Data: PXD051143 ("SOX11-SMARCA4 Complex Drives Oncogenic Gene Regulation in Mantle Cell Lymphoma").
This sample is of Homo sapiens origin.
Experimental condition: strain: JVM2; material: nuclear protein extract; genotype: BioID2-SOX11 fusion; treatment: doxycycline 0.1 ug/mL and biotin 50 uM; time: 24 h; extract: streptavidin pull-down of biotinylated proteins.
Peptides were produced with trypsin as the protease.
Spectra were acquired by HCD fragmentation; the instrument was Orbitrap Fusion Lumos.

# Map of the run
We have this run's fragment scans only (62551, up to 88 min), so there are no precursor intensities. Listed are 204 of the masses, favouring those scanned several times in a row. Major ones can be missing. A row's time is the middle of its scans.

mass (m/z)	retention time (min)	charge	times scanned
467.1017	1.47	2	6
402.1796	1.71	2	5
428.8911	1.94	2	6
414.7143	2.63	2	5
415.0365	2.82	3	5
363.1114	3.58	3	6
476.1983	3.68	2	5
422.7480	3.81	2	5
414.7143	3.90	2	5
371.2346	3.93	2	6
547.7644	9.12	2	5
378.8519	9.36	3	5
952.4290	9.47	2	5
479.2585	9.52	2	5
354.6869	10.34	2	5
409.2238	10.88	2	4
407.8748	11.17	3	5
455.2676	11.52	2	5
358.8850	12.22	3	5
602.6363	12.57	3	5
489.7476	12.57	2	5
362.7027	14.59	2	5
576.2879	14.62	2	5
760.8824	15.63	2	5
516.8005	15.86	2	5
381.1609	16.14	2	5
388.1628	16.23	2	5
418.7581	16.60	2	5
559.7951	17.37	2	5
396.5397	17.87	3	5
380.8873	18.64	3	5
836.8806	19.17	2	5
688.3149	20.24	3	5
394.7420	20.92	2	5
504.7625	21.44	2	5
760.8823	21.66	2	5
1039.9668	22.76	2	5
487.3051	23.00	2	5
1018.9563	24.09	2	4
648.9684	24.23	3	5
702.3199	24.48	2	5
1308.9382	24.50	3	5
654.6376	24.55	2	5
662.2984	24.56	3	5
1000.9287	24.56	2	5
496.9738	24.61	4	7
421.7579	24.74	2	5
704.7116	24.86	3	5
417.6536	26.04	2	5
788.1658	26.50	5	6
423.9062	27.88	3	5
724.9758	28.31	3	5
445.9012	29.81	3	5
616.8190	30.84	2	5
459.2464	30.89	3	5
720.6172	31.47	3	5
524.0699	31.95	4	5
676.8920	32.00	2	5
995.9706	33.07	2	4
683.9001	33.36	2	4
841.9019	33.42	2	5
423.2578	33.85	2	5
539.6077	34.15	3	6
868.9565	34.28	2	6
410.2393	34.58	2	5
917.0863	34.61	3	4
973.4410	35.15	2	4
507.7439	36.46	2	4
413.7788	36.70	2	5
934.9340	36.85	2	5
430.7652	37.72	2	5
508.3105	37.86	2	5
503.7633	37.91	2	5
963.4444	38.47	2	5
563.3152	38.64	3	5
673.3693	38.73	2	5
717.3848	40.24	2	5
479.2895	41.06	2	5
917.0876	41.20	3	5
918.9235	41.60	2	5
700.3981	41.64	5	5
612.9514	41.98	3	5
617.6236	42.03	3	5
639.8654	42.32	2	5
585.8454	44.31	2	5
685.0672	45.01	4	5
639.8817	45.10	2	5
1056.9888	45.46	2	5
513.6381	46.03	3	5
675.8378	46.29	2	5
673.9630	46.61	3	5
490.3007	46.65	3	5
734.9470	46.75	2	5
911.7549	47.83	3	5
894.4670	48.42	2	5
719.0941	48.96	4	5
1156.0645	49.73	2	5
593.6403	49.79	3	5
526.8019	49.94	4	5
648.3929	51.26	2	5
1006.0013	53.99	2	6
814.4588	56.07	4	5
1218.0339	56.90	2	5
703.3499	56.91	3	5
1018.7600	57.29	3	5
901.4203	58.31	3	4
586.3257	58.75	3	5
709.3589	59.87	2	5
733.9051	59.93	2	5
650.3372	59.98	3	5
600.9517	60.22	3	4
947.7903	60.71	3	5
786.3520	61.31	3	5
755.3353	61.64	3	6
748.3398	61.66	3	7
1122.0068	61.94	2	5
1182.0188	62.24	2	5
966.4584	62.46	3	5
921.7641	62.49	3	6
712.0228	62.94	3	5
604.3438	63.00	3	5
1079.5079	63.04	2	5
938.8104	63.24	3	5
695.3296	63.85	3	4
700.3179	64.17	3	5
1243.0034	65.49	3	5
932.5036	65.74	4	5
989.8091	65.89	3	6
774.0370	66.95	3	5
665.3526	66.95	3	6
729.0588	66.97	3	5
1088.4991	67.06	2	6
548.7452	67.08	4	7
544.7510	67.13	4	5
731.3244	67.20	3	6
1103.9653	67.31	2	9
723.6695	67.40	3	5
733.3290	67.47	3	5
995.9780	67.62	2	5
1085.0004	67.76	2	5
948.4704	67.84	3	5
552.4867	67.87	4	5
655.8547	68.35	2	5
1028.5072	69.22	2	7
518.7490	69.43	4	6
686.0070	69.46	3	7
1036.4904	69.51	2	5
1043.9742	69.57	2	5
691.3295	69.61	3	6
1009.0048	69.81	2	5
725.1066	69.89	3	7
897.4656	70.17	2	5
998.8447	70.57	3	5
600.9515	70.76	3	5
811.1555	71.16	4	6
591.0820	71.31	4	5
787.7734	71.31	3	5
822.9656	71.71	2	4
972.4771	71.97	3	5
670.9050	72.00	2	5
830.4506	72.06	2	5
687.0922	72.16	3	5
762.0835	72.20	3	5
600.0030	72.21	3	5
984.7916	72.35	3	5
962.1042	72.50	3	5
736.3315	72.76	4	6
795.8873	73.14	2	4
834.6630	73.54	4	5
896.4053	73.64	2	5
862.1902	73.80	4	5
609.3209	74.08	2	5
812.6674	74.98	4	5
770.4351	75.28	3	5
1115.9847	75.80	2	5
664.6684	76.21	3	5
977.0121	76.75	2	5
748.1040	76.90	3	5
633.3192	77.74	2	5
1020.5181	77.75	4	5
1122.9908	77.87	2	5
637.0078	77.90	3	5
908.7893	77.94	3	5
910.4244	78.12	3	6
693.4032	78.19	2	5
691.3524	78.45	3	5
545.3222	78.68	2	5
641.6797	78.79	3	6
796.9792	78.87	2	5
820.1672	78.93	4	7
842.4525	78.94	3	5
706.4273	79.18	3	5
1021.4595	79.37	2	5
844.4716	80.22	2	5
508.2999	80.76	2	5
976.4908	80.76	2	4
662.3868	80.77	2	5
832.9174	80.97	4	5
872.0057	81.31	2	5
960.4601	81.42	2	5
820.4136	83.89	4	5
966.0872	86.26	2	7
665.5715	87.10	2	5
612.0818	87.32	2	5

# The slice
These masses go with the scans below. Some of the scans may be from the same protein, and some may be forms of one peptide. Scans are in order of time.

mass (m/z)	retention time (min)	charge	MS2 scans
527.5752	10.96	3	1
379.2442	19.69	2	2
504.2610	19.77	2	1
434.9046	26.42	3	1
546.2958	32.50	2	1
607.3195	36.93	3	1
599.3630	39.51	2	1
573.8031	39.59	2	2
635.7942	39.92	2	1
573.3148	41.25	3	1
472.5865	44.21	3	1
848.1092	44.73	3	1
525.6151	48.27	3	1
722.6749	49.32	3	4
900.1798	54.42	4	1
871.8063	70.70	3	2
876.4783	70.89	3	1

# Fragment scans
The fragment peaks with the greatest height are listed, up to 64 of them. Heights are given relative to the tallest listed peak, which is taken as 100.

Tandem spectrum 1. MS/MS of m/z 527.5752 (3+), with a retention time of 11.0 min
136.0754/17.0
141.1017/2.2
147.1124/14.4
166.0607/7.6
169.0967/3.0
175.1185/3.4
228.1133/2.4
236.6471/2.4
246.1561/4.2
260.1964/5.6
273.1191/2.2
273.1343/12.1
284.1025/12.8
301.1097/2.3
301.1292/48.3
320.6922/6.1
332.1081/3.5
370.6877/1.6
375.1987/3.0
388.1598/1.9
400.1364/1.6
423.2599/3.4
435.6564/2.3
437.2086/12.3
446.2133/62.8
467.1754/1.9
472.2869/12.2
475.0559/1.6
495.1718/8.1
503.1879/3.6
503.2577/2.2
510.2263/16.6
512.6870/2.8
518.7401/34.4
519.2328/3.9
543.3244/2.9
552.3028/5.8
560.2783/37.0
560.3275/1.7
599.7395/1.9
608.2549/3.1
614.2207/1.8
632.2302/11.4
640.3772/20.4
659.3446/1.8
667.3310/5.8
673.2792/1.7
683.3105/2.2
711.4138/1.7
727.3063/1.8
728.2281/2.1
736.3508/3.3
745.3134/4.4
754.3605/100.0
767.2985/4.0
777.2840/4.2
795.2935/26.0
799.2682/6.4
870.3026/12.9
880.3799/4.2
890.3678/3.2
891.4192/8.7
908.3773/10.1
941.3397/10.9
Annotated peaks:
175.1185,y1
472.2869,y4
236.6471,y4(2+)
543.3244,y5
640.3772,y6
320.6922,y6(2+)
711.4138,y7
728.2281,b6
799.2682,b7
400.1364,b7(2+)
870.3026,b8
435.6564,b8(2+)
941.3397,b9
Proposed peptide: DC(cam)EHGEAAAPAPTVR (probable, 90%)
Source protein: RNA polymerase II elongation factor ELL (ELL, P55199)
Looks chimeric with: YHSDEYIK, charge 2, m/z 527.74; its peaks: y1 147.1124, y2 260.1964, b2 301.1292, b3 388.1598, y3 423.2599, b4 503.1879, y4 552.3028, b5 632.2302, y5 667.3310, y6 754.3605, b6 795.2935, y7 891.4192, b7 908.3773

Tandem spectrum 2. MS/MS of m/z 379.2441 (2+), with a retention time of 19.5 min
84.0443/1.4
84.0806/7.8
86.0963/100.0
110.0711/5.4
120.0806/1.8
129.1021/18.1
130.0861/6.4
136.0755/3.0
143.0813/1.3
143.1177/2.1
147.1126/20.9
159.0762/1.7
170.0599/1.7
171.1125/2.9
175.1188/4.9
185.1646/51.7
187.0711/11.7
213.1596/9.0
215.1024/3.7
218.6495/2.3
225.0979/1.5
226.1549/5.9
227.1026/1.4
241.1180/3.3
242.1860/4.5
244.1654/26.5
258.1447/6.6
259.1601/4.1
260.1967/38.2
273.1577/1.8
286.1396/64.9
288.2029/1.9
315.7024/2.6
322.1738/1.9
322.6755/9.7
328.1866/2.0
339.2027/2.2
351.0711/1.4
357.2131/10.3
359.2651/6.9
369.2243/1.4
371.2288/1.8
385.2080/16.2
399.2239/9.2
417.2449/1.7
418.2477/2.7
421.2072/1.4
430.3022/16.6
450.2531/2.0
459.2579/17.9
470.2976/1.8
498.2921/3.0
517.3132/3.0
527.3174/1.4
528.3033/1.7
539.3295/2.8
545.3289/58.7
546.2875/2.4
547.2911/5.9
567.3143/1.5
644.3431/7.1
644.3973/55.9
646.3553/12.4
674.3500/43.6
Annotated peaks:
147.1126,y1
260.1967,y2
359.2651,y3
430.3022,y4
545.3289,y5
644.3973,y6
213.1596,b2
328.1866,b3
399.2239,b4
498.2921,b5
129.1021,y1-H2O
130.0861,y1-NH3
242.1860,y2-H2O
527.3174,y5-H2O
528.3033,y5-NH3
185.1646,a2
371.2288,a4
470.2976,a5
143.1177,internal AV-CO
159.0762,internal DA-CO
171.1125,internal AV
187.0711,internal DA
215.1024,internal VD
286.1396,internal VDA
385.2080,internal VDAV
84.0806,imm K-NH3
86.0963,imm L/I
Proposed peptide: IVDAVIK (confident, 99%)
Source protein: SWI/SNF-related matrix-associated actin-dependent regulator of chromatin subfamily A member 4 (SMARCA4, P51532)

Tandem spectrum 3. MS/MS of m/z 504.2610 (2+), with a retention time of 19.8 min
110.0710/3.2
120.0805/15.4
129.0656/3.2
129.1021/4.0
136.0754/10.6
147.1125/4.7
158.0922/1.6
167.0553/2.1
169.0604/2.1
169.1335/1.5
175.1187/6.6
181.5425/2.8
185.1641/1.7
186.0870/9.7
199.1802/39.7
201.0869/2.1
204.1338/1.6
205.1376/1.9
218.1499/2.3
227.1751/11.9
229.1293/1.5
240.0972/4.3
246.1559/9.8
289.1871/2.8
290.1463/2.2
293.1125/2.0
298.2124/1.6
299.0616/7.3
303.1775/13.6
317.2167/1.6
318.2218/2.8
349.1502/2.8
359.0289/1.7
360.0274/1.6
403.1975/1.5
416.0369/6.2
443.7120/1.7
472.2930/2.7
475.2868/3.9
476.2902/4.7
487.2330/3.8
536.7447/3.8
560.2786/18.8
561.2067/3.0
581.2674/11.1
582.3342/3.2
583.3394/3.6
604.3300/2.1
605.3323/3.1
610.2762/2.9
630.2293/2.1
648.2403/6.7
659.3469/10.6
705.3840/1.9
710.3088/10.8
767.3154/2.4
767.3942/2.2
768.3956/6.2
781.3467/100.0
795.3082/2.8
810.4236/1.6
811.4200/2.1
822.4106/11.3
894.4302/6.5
Annotated peaks:
175.1187,y1
303.1775,y2
581.2674,y4
710.3088,y5
781.3467,y6
894.4302,y7
227.1751,b2
298.2124,b3
158.0922,y1-NH3
199.1802,a2
201.0869,internal AE
293.1125,internal EY
136.0754,imm Y
Proposed peptide: LIAEYDQR (confident, 99%)
Source protein: RNA polymerase II elongation factor ELL (ELL, P55199)

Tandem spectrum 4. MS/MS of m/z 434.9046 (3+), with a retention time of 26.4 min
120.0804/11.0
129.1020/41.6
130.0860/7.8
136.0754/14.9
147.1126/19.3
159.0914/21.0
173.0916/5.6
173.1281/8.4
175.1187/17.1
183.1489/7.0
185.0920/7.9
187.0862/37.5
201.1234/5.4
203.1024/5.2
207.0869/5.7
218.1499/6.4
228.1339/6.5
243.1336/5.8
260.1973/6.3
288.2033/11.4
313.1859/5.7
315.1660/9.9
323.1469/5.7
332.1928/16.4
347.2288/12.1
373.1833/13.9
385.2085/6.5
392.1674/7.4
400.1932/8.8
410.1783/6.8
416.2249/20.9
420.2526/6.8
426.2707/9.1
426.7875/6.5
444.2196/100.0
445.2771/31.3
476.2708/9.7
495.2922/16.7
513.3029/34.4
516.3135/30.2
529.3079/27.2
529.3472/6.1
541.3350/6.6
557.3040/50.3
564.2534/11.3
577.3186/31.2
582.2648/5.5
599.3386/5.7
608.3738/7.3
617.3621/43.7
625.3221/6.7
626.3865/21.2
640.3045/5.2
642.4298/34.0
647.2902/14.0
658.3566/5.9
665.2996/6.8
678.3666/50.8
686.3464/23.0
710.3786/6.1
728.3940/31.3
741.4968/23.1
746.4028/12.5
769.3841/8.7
Annotated peaks:
147.1126,y1
218.1499,y2
332.1928,y3
445.2771,y4
516.3135,y5
617.3621,y6
746.4028,y7
373.1833,b3
444.2196,b4
557.3040,b5
686.3464,b6
129.1020,y1-H2O
130.0860,y1-NH3
201.1234,y2-NH3
315.1660,y3-NH3
728.3940,y7-H2O
769.3841,b7-H2O
416.2249,a4
529.3079,a5
Proposed peptide: RDTALETALNAK (confident, 99%)
Source protein: SWI/SNF-related matrix-associated actin-dependent regulator of chromatin subfamily A member 4 (SMARCA4, P51532)
Looks chimeric with: KPSISITTESLK, charge 3, m/z 435.25; its peaks: y2 260.1973, b3 313.1859, y3 347.2288, b4 426.2707, y4 476.2708, b5 513.3029, y5 577.3186, b6 626.3865, y6 678.3666

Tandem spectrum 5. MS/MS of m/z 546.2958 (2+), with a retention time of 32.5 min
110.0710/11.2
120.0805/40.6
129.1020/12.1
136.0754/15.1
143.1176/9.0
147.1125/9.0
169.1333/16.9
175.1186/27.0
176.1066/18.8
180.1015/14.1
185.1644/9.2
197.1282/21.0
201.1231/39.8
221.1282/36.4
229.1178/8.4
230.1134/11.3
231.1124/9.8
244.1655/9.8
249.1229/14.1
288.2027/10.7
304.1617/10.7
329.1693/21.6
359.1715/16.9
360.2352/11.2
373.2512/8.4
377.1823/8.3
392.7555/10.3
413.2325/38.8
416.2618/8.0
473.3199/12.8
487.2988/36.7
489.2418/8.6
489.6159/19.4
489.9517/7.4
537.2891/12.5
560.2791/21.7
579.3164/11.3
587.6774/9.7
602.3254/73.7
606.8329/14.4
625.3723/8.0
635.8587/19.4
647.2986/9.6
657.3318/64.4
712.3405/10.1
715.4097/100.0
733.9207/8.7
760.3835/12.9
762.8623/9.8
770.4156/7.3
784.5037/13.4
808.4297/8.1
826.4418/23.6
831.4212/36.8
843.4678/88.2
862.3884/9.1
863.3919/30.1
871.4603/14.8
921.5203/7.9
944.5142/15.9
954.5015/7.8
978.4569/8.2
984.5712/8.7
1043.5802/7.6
Annotated peaks:
175.1186,y1
288.2027,y2
416.2618,y3
487.2988,y4
602.3254,y5
715.4097,y6
843.4678,y7
944.5142,y8
249.1229,b2
377.1823,b3
826.4418,y7-NH3
413.2325,y7-H2O(2+)
231.1124,b2-H2O
359.1715,b3-H2O
221.1282,a2
537.2891,parent-H2O(2+)
201.1231,internal LD-CO
229.1178,internal LD
230.1134,internal TQ
120.0805,imm F
Proposed peptide: FTQLDAQLR (confident, 99%)
Source protein: RNA polymerase II elongation factor ELL (ELL, P55199)

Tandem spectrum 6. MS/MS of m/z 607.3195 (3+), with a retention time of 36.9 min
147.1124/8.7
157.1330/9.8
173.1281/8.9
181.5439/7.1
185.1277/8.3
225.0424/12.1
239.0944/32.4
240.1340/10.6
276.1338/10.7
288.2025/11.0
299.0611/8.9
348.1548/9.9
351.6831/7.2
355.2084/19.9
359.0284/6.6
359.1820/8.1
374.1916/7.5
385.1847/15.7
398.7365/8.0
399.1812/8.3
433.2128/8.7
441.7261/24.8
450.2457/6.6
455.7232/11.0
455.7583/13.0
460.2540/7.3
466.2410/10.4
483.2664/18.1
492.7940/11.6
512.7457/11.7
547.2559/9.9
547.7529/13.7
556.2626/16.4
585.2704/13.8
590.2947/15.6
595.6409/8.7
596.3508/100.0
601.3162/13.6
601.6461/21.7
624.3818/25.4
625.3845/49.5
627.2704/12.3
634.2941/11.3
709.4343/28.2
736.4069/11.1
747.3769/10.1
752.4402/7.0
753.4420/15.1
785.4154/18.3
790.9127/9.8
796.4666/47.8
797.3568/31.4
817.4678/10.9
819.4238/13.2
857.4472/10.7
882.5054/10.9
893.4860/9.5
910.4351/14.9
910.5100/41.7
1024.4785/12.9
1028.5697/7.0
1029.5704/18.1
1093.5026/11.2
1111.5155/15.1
Annotated peaks:
147.1124,y1
355.2084,y3
483.2664,y4
596.3508,y5
709.4343,y6
796.4666,y7
398.7365,y7(2+)
910.5100,y8
455.7583,y8(2+)
790.9127,y13(2+)
240.1340,b2
634.2941,b5
797.3568,b6
399.1812,b6(2+)
910.4351,b7
455.7232,b7(2+)
1024.4785,b8
512.7457,b8(2+)
1111.5155,b9
556.2626,b9(2+)
466.2410,y4-NH3
893.4860,y8-NH3
359.1820,b3-H2O
1093.5026,b9-H2O
547.2559,b9-H2O(2+)
547.7529,b9-NH3(2+)
601.3162,parent-H2O(3+)
601.6461,parent-NH3(3+)
450.2457,internal LQHA
Proposed peptide: (pyro)-QKHQEYLNSILQHAK (confident, 99%)
Source protein: SWI/SNF-related matrix-associated actin-dependent regulator of chromatin subfamily A member 4 (SMARCA4, P51532) (or a close relative)

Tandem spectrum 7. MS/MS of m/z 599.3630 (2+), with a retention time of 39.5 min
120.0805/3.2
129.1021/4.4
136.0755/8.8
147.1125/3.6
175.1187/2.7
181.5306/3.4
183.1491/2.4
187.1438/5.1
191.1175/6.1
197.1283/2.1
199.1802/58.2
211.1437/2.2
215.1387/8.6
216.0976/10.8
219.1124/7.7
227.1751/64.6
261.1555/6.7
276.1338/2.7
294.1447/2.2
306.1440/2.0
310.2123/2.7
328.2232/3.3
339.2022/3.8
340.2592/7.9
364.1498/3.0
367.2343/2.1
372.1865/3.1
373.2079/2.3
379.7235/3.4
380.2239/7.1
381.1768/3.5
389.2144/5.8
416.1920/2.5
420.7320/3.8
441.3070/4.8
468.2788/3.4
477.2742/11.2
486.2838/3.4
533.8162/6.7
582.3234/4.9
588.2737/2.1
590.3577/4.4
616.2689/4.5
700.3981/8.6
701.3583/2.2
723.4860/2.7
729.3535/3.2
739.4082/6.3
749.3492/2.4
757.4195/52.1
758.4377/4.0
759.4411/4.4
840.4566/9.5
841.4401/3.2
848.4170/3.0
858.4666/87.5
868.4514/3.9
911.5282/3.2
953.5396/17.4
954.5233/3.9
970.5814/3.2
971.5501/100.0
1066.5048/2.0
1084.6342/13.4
Annotated peaks:
147.1125,y1
261.1555,y2
389.2144,y3
700.3981,y6
757.4195,y7
858.4666,y8
971.5501,y9
486.2838,y9(2+)
1084.6342,y10
227.1751,b2
340.2592,b3
441.3070,b4
129.1021,y1-H2O
372.1865,y3-NH3
582.3234,y5-NH3
739.4082,y7-H2O
840.4566,y8-H2O
841.4401,y8-NH3
420.7320,y8-H2O(2+)
953.5396,y9-H2O
954.5233,y9-NH3
477.2742,y9-H2O(2+)
533.8162,y10-H2O(2+)
199.1802,a2
590.3577,parent-H2O(2+)
183.1491,internal PL-CO
187.1438,internal LT-CO
197.1283,internal LT-H2O
211.1437,internal PL
215.1387,internal LT
310.2123,internal LLT-H2O
328.2232,internal LLT
339.2022,internal PLQ
373.2079,internal LTGT
Proposed peptide: ILLTGTPLQNK (possible, 50%); else LLLTGTPLQNK (possible, 50%)
Mass alone cannot separate the I and L versions.
Source protein: SWI/SNF-related matrix-associated actin-dependent regulator of chromatin subfamily A member 4 (SMARCA4, P51532) (or a close relative)

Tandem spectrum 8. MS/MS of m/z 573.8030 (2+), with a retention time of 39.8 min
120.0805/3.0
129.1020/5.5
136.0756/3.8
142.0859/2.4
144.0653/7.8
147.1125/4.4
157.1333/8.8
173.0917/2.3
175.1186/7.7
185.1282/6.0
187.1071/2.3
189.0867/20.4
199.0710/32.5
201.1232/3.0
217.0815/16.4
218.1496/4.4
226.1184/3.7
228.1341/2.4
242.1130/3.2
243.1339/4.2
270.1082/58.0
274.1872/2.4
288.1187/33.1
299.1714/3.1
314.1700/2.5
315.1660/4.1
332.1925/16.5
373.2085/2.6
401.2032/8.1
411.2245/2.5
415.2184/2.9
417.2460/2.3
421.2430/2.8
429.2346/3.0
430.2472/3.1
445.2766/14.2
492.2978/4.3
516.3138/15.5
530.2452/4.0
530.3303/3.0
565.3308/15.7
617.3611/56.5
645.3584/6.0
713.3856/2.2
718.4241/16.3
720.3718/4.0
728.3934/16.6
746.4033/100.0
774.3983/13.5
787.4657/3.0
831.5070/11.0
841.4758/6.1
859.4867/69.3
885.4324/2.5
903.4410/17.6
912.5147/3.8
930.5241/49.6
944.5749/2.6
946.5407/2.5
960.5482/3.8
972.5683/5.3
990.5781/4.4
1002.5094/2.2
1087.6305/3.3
Relative to scan 4, this peptide measures about 156.10 Da lighter. Shared peaks include that scan's y1, y2, y3, y4, y5, y6 and y7. Shifted by that mass: scan 4's b3 to 217.0815 (b2 here), b4 to 288.1187 (b3 here), b5 to 401.2032 (b4 here), b6 to 530.2452 (b5 here).
Annotated peaks:
147.1125,y1
218.1496,y2
332.1925,y3
445.2766,y4
516.3138,y5
617.3611,y6
746.4033,y7
859.4867,y8
430.2472,y8(2+)
930.5241,y9
217.0815,b2
288.1187,b3
401.2032,b4
530.2452,b5
129.1020,y1-H2O
201.1232,y2-NH3
315.1660,y3-NH3
728.3934,y7-H2O
841.4758,y8-H2O
421.2430,y8-H2O(2+)
912.5147,y9-H2O
199.0710,b2-H2O
270.1082,b3-H2O
189.0867,a2
373.2085,a4
157.1333,internal AL-CO
173.0917,internal TA
185.1282,internal AL
228.1341,internal LN
243.1339,internal LE
299.1714,internal ALN
314.1700,internal ALE
415.2184,internal TALE
Proposed peptide: DTALETALNAK (confident, 99%)
Source protein: SWI/SNF-related matrix-associated actin-dependent regulator of chromatin subfamily A member 4 (SMARCA4, P51532)

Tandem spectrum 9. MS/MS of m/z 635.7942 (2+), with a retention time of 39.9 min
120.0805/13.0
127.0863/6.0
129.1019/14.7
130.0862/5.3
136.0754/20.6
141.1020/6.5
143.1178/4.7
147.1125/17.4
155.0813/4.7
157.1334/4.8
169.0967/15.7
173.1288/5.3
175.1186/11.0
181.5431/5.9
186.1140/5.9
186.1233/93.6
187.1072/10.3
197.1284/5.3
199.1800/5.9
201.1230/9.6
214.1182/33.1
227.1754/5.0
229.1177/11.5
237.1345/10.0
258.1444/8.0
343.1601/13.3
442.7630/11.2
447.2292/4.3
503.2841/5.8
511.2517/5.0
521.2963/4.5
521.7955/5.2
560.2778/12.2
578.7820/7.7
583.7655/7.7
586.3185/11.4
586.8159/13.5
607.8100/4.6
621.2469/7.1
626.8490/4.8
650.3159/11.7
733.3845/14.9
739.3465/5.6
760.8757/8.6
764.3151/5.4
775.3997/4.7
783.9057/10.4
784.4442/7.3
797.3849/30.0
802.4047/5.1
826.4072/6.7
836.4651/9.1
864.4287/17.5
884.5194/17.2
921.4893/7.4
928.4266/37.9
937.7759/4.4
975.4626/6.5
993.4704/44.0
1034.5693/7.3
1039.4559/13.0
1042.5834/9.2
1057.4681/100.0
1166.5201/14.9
Annotated peaks:
147.1125,y1
503.2841,y4
650.3159,y5
797.3849,y6
928.4266,y7
1057.4681,y8
214.1182,b2
343.1601,b3
129.1019,y1-H2O
130.0862,y1-NH3
258.1444,y2-H2O
586.3185,y5-CH4SO
733.3845,y6-CH4SO
864.4287,y7-CH4SO
993.4704,y8-CH4SO
1039.4559,y8-H2O
186.1233,a2
201.1230,internal VE-CO
229.1177,internal VE
120.0805,imm F
Proposed peptide: NVEMFM(ox)NIEK (confident, 99%)
Source protein: SWI/SNF complex subunit SMARCC1 (SMARCC1, Q92922)

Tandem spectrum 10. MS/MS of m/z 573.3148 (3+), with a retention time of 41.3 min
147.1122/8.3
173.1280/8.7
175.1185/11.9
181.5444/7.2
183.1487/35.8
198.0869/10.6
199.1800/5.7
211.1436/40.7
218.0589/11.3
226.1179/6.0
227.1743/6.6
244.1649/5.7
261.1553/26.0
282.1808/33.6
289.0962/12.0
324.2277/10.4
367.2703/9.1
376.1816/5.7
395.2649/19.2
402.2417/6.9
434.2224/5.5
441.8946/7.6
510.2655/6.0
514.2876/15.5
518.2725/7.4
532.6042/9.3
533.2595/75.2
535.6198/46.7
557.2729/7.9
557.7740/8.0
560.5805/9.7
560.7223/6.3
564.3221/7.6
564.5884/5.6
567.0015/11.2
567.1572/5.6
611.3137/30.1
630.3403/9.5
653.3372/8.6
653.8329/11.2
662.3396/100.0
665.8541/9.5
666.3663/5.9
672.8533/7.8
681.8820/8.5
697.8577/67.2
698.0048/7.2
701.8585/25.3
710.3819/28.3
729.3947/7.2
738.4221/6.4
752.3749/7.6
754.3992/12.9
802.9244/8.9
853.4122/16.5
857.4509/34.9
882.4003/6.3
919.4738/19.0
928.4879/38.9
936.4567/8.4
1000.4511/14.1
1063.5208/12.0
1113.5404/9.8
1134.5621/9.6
Annotated peaks:
147.1122,y1
261.1553,y2
376.1816,y3
853.4122,y8
1000.4511,y9
1113.5404,y10
557.2729,y10(2+)
662.3396,y12(2+)
697.8577,y13(2+)
754.3992,y14(2+)
802.9244,y15(2+)
535.6198,y15(3+)
211.1436,b2
324.2277,b3
395.2649,b4
729.3947,b14(2+)
936.4567,y9-CH4SO
630.3403,y12-CH4SO(2+)
653.3372,y12-H2O(2+)
665.8541,y13-CH4SO(2+)
183.1487,a2
367.2703,a4
282.1808,internal PIA
557.7740,y10(2+) 13C
653.8329,y12-H2O(2+) 13C
Proposed peptide: LPIAPLIM(ox)GSHPVDNK (confident, 99%)
Source protein: Mediator of RNA polymerase II transcription subunit 1 (MED1, Q15648)

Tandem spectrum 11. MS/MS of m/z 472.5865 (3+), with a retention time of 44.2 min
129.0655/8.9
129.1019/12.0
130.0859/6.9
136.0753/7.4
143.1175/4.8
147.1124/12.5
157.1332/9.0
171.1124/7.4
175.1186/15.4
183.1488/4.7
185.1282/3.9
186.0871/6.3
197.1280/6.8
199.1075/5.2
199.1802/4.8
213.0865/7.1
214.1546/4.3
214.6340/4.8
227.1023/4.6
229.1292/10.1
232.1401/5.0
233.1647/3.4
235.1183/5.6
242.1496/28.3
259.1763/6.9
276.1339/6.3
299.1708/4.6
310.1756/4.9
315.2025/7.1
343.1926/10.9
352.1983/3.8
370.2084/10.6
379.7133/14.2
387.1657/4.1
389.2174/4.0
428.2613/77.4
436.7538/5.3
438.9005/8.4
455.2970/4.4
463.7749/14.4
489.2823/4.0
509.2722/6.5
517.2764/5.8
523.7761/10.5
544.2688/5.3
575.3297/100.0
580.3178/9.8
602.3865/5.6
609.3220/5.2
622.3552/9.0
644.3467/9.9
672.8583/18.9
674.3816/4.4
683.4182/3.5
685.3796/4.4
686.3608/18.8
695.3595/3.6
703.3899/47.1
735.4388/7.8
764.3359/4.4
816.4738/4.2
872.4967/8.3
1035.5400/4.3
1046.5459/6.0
Annotated peaks:
147.1124,y1
310.1756,y2
509.2722,y5
622.3552,y6
735.4388,y7
872.4967,y8
436.7538,y8(2+)
1046.5459,y9
523.7761,y9(2+)
580.3178,y10(2+)
644.3467,y12(2+)
672.8583,y13(2+)
129.0655,b2
186.0871,b3
370.2084,b5
1035.5400,b11
129.1019,y1-H2O
130.0859,y1-NH3
352.1983,b5-H2O
242.1496,internal GAL
299.1708,internal GGAL
136.0753,imm Y
Proposed peptide: AGGALC(pam)HILGAAYK (probable, 90%)
Source protein: SWI/SNF complex subunit SMARCC1 (SMARCC1, Q92922)

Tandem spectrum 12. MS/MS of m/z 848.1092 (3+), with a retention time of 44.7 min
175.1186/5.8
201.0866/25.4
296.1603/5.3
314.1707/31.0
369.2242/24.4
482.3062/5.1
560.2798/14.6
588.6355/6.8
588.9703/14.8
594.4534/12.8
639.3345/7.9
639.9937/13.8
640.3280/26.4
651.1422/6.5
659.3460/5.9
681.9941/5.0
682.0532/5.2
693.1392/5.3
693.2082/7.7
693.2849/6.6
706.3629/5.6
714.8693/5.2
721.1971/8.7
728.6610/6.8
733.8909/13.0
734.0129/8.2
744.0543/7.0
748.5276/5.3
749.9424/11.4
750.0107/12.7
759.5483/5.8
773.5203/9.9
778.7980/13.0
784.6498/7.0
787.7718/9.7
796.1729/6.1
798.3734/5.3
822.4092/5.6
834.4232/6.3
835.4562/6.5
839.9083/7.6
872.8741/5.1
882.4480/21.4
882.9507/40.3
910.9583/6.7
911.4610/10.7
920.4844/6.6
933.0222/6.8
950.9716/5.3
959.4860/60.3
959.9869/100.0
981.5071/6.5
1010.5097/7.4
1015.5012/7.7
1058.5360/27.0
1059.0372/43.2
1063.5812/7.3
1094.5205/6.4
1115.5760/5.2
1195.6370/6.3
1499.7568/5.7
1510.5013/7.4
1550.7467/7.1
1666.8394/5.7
Annotated peaks:
175.1186,y1
369.2242,y3
482.3062,y4
981.5071,y9
1195.6370,y11
706.3629,y13(2+)
1666.8394,y16
882.4480,y17(2+)
910.9583,y18(2+)
959.4860,y19(2+)
1058.5360,y21(2+)
201.0866,b2
314.1707,b3
950.9716,y19-NH3(2+)
296.1603,b3-H2O
882.9507,y17(2+) 13C
911.4610,y18(2+) 13C
959.9869,y19(2+) 13C
1059.0372,y21(2+) 13C
Proposed peptide: EALLPTPGPPASTDTLSSSTHLPPR (confident, 99%)
Source protein: RNA polymerase II elongation factor ELL (ELL, P55199)

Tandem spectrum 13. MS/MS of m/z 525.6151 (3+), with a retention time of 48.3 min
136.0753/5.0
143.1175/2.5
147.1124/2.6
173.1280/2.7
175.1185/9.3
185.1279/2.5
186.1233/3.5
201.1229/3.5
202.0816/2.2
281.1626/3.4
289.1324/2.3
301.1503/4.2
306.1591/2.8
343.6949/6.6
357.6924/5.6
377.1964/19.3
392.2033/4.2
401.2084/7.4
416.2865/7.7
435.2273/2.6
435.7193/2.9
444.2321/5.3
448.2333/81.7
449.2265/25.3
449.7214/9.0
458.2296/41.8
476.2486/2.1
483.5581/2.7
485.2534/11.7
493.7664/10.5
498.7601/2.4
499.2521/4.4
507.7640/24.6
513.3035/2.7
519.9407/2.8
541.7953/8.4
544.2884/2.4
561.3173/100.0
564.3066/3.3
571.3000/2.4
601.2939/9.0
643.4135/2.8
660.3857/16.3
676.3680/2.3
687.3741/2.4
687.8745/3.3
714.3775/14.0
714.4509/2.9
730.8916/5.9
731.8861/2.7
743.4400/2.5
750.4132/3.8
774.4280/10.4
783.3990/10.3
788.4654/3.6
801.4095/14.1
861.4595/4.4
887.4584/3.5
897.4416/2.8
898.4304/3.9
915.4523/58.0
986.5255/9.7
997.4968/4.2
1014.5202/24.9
Annotated peaks:
175.1185,y1
306.1591,y2
377.1964,y3
448.2333,y4
561.3173,y5
281.1626,y5(2+)
660.3857,y6
774.4280,y7
861.4595,y8
601.2939,b4
301.1503,b4(2+)
714.3775,b5
357.6924,b5(2+)
801.4095,b6
401.2084,b6(2+)
915.4523,b7
458.2296,b7(2+)
1014.5202,b8
507.7640,b8(2+)
564.3066,b9(2+)
289.1324,y2-NH3
544.2884,y5-NH3
783.3990,b6-H2O
392.2033,b6-H2O(2+)
897.4416,b7-H2O
898.4304,b7-NH3
449.2265,b7-H2O(2+)
449.7214,b7-NH3(2+)
997.4968,b8-NH3
498.7601,b8-H2O(2+)
499.2521,b8-NH3(2+)
887.4584,a7
986.5255,a8
519.9407,parent-NH3(3+)
173.1280,internal LS-CO
185.1279,internal LA
201.1229,internal LS
202.0816,internal SN
Proposed peptide: K(cm)REELSNVLAAMR (likely, 70%)
Source protein: Large ribosomal subunit protein eL36 (RPL36, Q9Y3U8), if the peptide is right

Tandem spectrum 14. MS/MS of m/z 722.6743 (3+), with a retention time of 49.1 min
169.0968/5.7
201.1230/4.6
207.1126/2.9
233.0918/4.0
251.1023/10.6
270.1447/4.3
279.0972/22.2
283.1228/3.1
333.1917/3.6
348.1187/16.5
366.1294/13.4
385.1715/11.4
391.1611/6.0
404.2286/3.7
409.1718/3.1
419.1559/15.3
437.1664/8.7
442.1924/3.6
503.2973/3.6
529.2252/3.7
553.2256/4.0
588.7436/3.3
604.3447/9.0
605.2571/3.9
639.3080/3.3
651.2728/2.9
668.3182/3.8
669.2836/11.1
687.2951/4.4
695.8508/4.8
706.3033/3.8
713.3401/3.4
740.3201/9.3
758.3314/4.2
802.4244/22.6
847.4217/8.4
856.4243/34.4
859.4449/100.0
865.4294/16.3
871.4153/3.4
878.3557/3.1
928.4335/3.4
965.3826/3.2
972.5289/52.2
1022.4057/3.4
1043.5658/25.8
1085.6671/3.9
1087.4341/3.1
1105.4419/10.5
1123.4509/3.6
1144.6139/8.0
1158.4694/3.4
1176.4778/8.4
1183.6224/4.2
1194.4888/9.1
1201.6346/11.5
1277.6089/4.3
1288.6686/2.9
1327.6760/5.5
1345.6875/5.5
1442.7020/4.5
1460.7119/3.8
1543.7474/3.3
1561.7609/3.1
Annotated peaks:
1277.6089,y11
639.3080,y11(2+)
695.8508,y12(2+)
856.4243,y15(2+)
847.4217,y15-H2O(2+)
Proposed peptide: GTTGHHSPLFRGQEDASPDR with an M+1 precursor (unlikely, 30%)
Source protein: Chitinase-3-like protein 1 (CHI3L1, P36222), if the peptide is right

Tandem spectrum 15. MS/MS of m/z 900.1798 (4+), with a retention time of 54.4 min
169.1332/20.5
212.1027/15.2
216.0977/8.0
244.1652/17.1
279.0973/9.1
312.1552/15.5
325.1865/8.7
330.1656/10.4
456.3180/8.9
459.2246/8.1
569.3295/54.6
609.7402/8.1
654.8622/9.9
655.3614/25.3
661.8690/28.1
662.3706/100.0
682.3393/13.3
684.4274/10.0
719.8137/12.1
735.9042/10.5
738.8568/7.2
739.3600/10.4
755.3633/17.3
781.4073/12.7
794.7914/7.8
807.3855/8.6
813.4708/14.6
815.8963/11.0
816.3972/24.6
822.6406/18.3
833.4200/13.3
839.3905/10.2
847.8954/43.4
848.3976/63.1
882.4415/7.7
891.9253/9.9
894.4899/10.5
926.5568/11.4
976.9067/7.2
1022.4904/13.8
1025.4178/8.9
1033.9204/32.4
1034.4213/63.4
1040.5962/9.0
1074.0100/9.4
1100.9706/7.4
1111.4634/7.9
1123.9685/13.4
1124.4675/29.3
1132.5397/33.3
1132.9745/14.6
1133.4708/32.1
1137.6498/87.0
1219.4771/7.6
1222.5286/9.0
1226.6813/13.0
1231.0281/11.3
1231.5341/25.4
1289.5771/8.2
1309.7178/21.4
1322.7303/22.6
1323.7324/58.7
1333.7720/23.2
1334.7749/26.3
Annotated peaks:
244.1652,y2
456.3180,y4
684.4274,y6
813.4708,y7
926.5568,y8
1040.5962,y9
1137.6498,y10
569.3295,y10(2+)
1333.7720,y12
216.0977,b2
609.7402,b10(2+)
1033.9204,b17(2+)
1132.9745,b19(2+)
1231.0281,b21(2+)
1123.9685,b19-H2O(2+)
312.1552,internal DLT-H2O
325.1865,internal PNI
330.1656,internal DLT
682.3393,internal PNIEEV
1034.4213,b17(2+) 13C
1124.4675,b19-H2O(2+) 13C
1133.4708,b19(2+) 13C
1231.5341,b21(2+) 13C
1334.7749,y12 13C
Proposed peptide: SQKEEDEQEDLTKDM(ox)EDPTPVPNIEEVVLPK (probable, 90%)
Source protein: SWI/SNF complex subunit SMARCC1 (SMARCC1, Q92922)

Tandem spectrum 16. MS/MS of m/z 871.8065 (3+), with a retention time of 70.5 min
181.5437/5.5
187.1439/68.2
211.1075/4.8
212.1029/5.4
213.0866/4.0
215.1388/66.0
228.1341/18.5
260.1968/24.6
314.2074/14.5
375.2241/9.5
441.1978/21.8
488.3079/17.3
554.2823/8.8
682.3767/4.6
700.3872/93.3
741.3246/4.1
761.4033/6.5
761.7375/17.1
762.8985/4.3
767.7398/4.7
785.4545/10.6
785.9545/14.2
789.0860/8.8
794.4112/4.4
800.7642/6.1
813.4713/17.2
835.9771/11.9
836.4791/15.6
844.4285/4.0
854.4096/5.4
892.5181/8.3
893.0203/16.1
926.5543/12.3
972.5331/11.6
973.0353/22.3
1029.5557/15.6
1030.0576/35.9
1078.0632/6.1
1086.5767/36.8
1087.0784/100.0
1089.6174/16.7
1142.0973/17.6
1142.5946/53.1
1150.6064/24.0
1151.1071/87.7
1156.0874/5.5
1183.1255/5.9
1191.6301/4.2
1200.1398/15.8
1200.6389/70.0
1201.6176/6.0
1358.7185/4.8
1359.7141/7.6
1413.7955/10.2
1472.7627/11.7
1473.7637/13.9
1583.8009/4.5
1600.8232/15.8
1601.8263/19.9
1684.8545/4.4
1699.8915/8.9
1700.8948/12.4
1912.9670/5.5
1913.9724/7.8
Annotated peaks:
260.1968,y2
375.2241,y3
488.3079,y4
700.3872,y6
813.4713,y7
926.5543,y8
1089.6174,y9
1413.7955,y12
785.4545,y13(2+)
835.9771,y14(2+)
892.5181,y15(2+)
972.5331,y16(2+)
1029.5557,y17(2+)
1086.5767,y18(2+)
1150.6064,y19(2+)
1200.1398,y20(2+)
215.1388,b2
314.2074,b3
762.8985,b13(2+)
844.4285,b14(2+)
682.3767,y6-H2O
1078.0632,y18-NH3(2+)
1142.0973,y19-NH3(2+)
1191.6301,y20-NH3(2+)
187.1439,a2
212.1029,internal PN
213.0866,internal PD
228.1341,internal VQ
441.1978,internal PDID
554.2823,internal PDIDL
785.9545,y13(2+) 13C
836.4791,y14(2+) 13C
893.0203,y15(2+) 13C
973.0353,y16(2+) 13C
1030.0576,y17(2+) 13C
Proposed peptide: TLVQNNC(cam)LTRPNIYLIPDIDLK (confident, 99%)
Source protein: SWI/SNF complex subunit SMARCC1 (SMARCC1, Q92922)

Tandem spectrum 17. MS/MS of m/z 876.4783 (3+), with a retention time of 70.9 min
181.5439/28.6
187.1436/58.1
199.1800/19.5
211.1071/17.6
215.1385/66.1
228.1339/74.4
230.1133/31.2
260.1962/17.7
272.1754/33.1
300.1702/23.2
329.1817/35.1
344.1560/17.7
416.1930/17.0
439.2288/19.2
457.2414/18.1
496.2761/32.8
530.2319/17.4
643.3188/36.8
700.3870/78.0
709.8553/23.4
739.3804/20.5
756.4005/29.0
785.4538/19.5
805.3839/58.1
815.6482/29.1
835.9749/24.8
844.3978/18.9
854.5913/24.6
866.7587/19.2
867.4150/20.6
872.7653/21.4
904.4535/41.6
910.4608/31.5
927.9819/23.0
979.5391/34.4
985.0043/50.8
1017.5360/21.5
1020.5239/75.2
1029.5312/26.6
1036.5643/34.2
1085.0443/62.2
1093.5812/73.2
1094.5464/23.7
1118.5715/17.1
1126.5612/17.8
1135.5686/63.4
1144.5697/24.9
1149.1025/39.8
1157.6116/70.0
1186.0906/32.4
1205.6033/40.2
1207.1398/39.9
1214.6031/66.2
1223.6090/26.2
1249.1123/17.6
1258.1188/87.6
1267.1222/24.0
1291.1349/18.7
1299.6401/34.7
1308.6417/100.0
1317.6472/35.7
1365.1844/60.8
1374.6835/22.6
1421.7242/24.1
Annotated peaks:
260.1962,y2
700.3870,y6
785.4538,y13(2+)
835.9749,y14(2+)
979.5391,y16(2+)
1036.5643,y17(2+)
1093.5812,y18(2+)
1157.6116,y19(2+)
1207.1398,y20(2+)
215.1385,b2
844.3978,b7
1149.1025,y19-NH3(2+)
187.1436,a2
Proposed peptide: TLVQNNC(pam)LTRPNIYLIPDIDLK (possible, 40%)
Source protein: SWI/SNF complex subunit SMARCC1 (SMARCC1, Q92922), if the peptide is right

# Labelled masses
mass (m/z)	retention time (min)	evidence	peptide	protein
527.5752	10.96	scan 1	DC(cam)EHGEAAAPAPTVR	ELL
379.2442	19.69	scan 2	IVDAVIK	SMARCA4
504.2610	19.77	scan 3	LIAEYDQR	ELL
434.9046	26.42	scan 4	RDTALETALNAK	SMARCA4
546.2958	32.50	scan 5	FTQLDAQLR	ELL
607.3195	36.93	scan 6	(pyro)-QKHQEYLNSILQHAK	SMARCA4 (or a close relative)
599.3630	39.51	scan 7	ILLTGTPLQNK (I or L uncertain)	SMARCA4 (or a close relative)
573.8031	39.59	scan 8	DTALETALNAK	SMARCA4
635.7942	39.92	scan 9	NVEMFM(ox)NIEK	SMARCC1
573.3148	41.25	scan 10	LPIAPLIM(ox)GSHPVDNK	MED1
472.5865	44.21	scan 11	AGGALC(pam)HILGAAYK	SMARCC1
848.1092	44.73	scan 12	EALLPTPGPPASTDTLSSSTHLPPR	ELL
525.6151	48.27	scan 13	K(cm)REELSNVLAAMR (uncertain)	RPL36, if the peptide is right
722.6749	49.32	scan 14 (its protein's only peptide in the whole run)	GTTGHHSPLFRGQEDASPDR with an M+1 precursor (only a guess)	CHI3L1, if the peptide is right (rests on one peptide)
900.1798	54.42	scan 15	SQKEEDEQEDLTKDM(ox)EDPTPVPNIEEVVLPK	SMARCC1
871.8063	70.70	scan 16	TLVQNNC(cam)LTRPNIYLIPDIDLK	SMARCC1
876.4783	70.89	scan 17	TLVQNNC(pam)LTRPNIYLIPDIDLK (only a guess)	SMARCC1, if the peptide is right

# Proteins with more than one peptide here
- Scans 1, 3, 5 and 12: 4 peptides of RNA polymerase II elongation factor ELL (ELL, P55199). These scans cover residues 363-387, 410-424, 550-558 and 608-615 of its 621 residues.
- Scans 2, 4, 6, 7 and 8: 5 peptides of SWI/SNF-related matrix-associated actin-dependent regulator of chromatin subfamily A member 4 (SMARCA4, P51532). These scans cover residues 426-437, 470-484, 907-917 and 1465-1471 of its 1647 residues. 2 of the peptides could also come from a close relative.
- Scans 9, 11, 15 and 16: 4 peptides of SWI/SNF complex subunit SMARCC1 (SMARCC1, Q92922). These scans cover residues 114-127, 148-179 and 357-387 of its 1105 residues. Scan 17 may belong here too.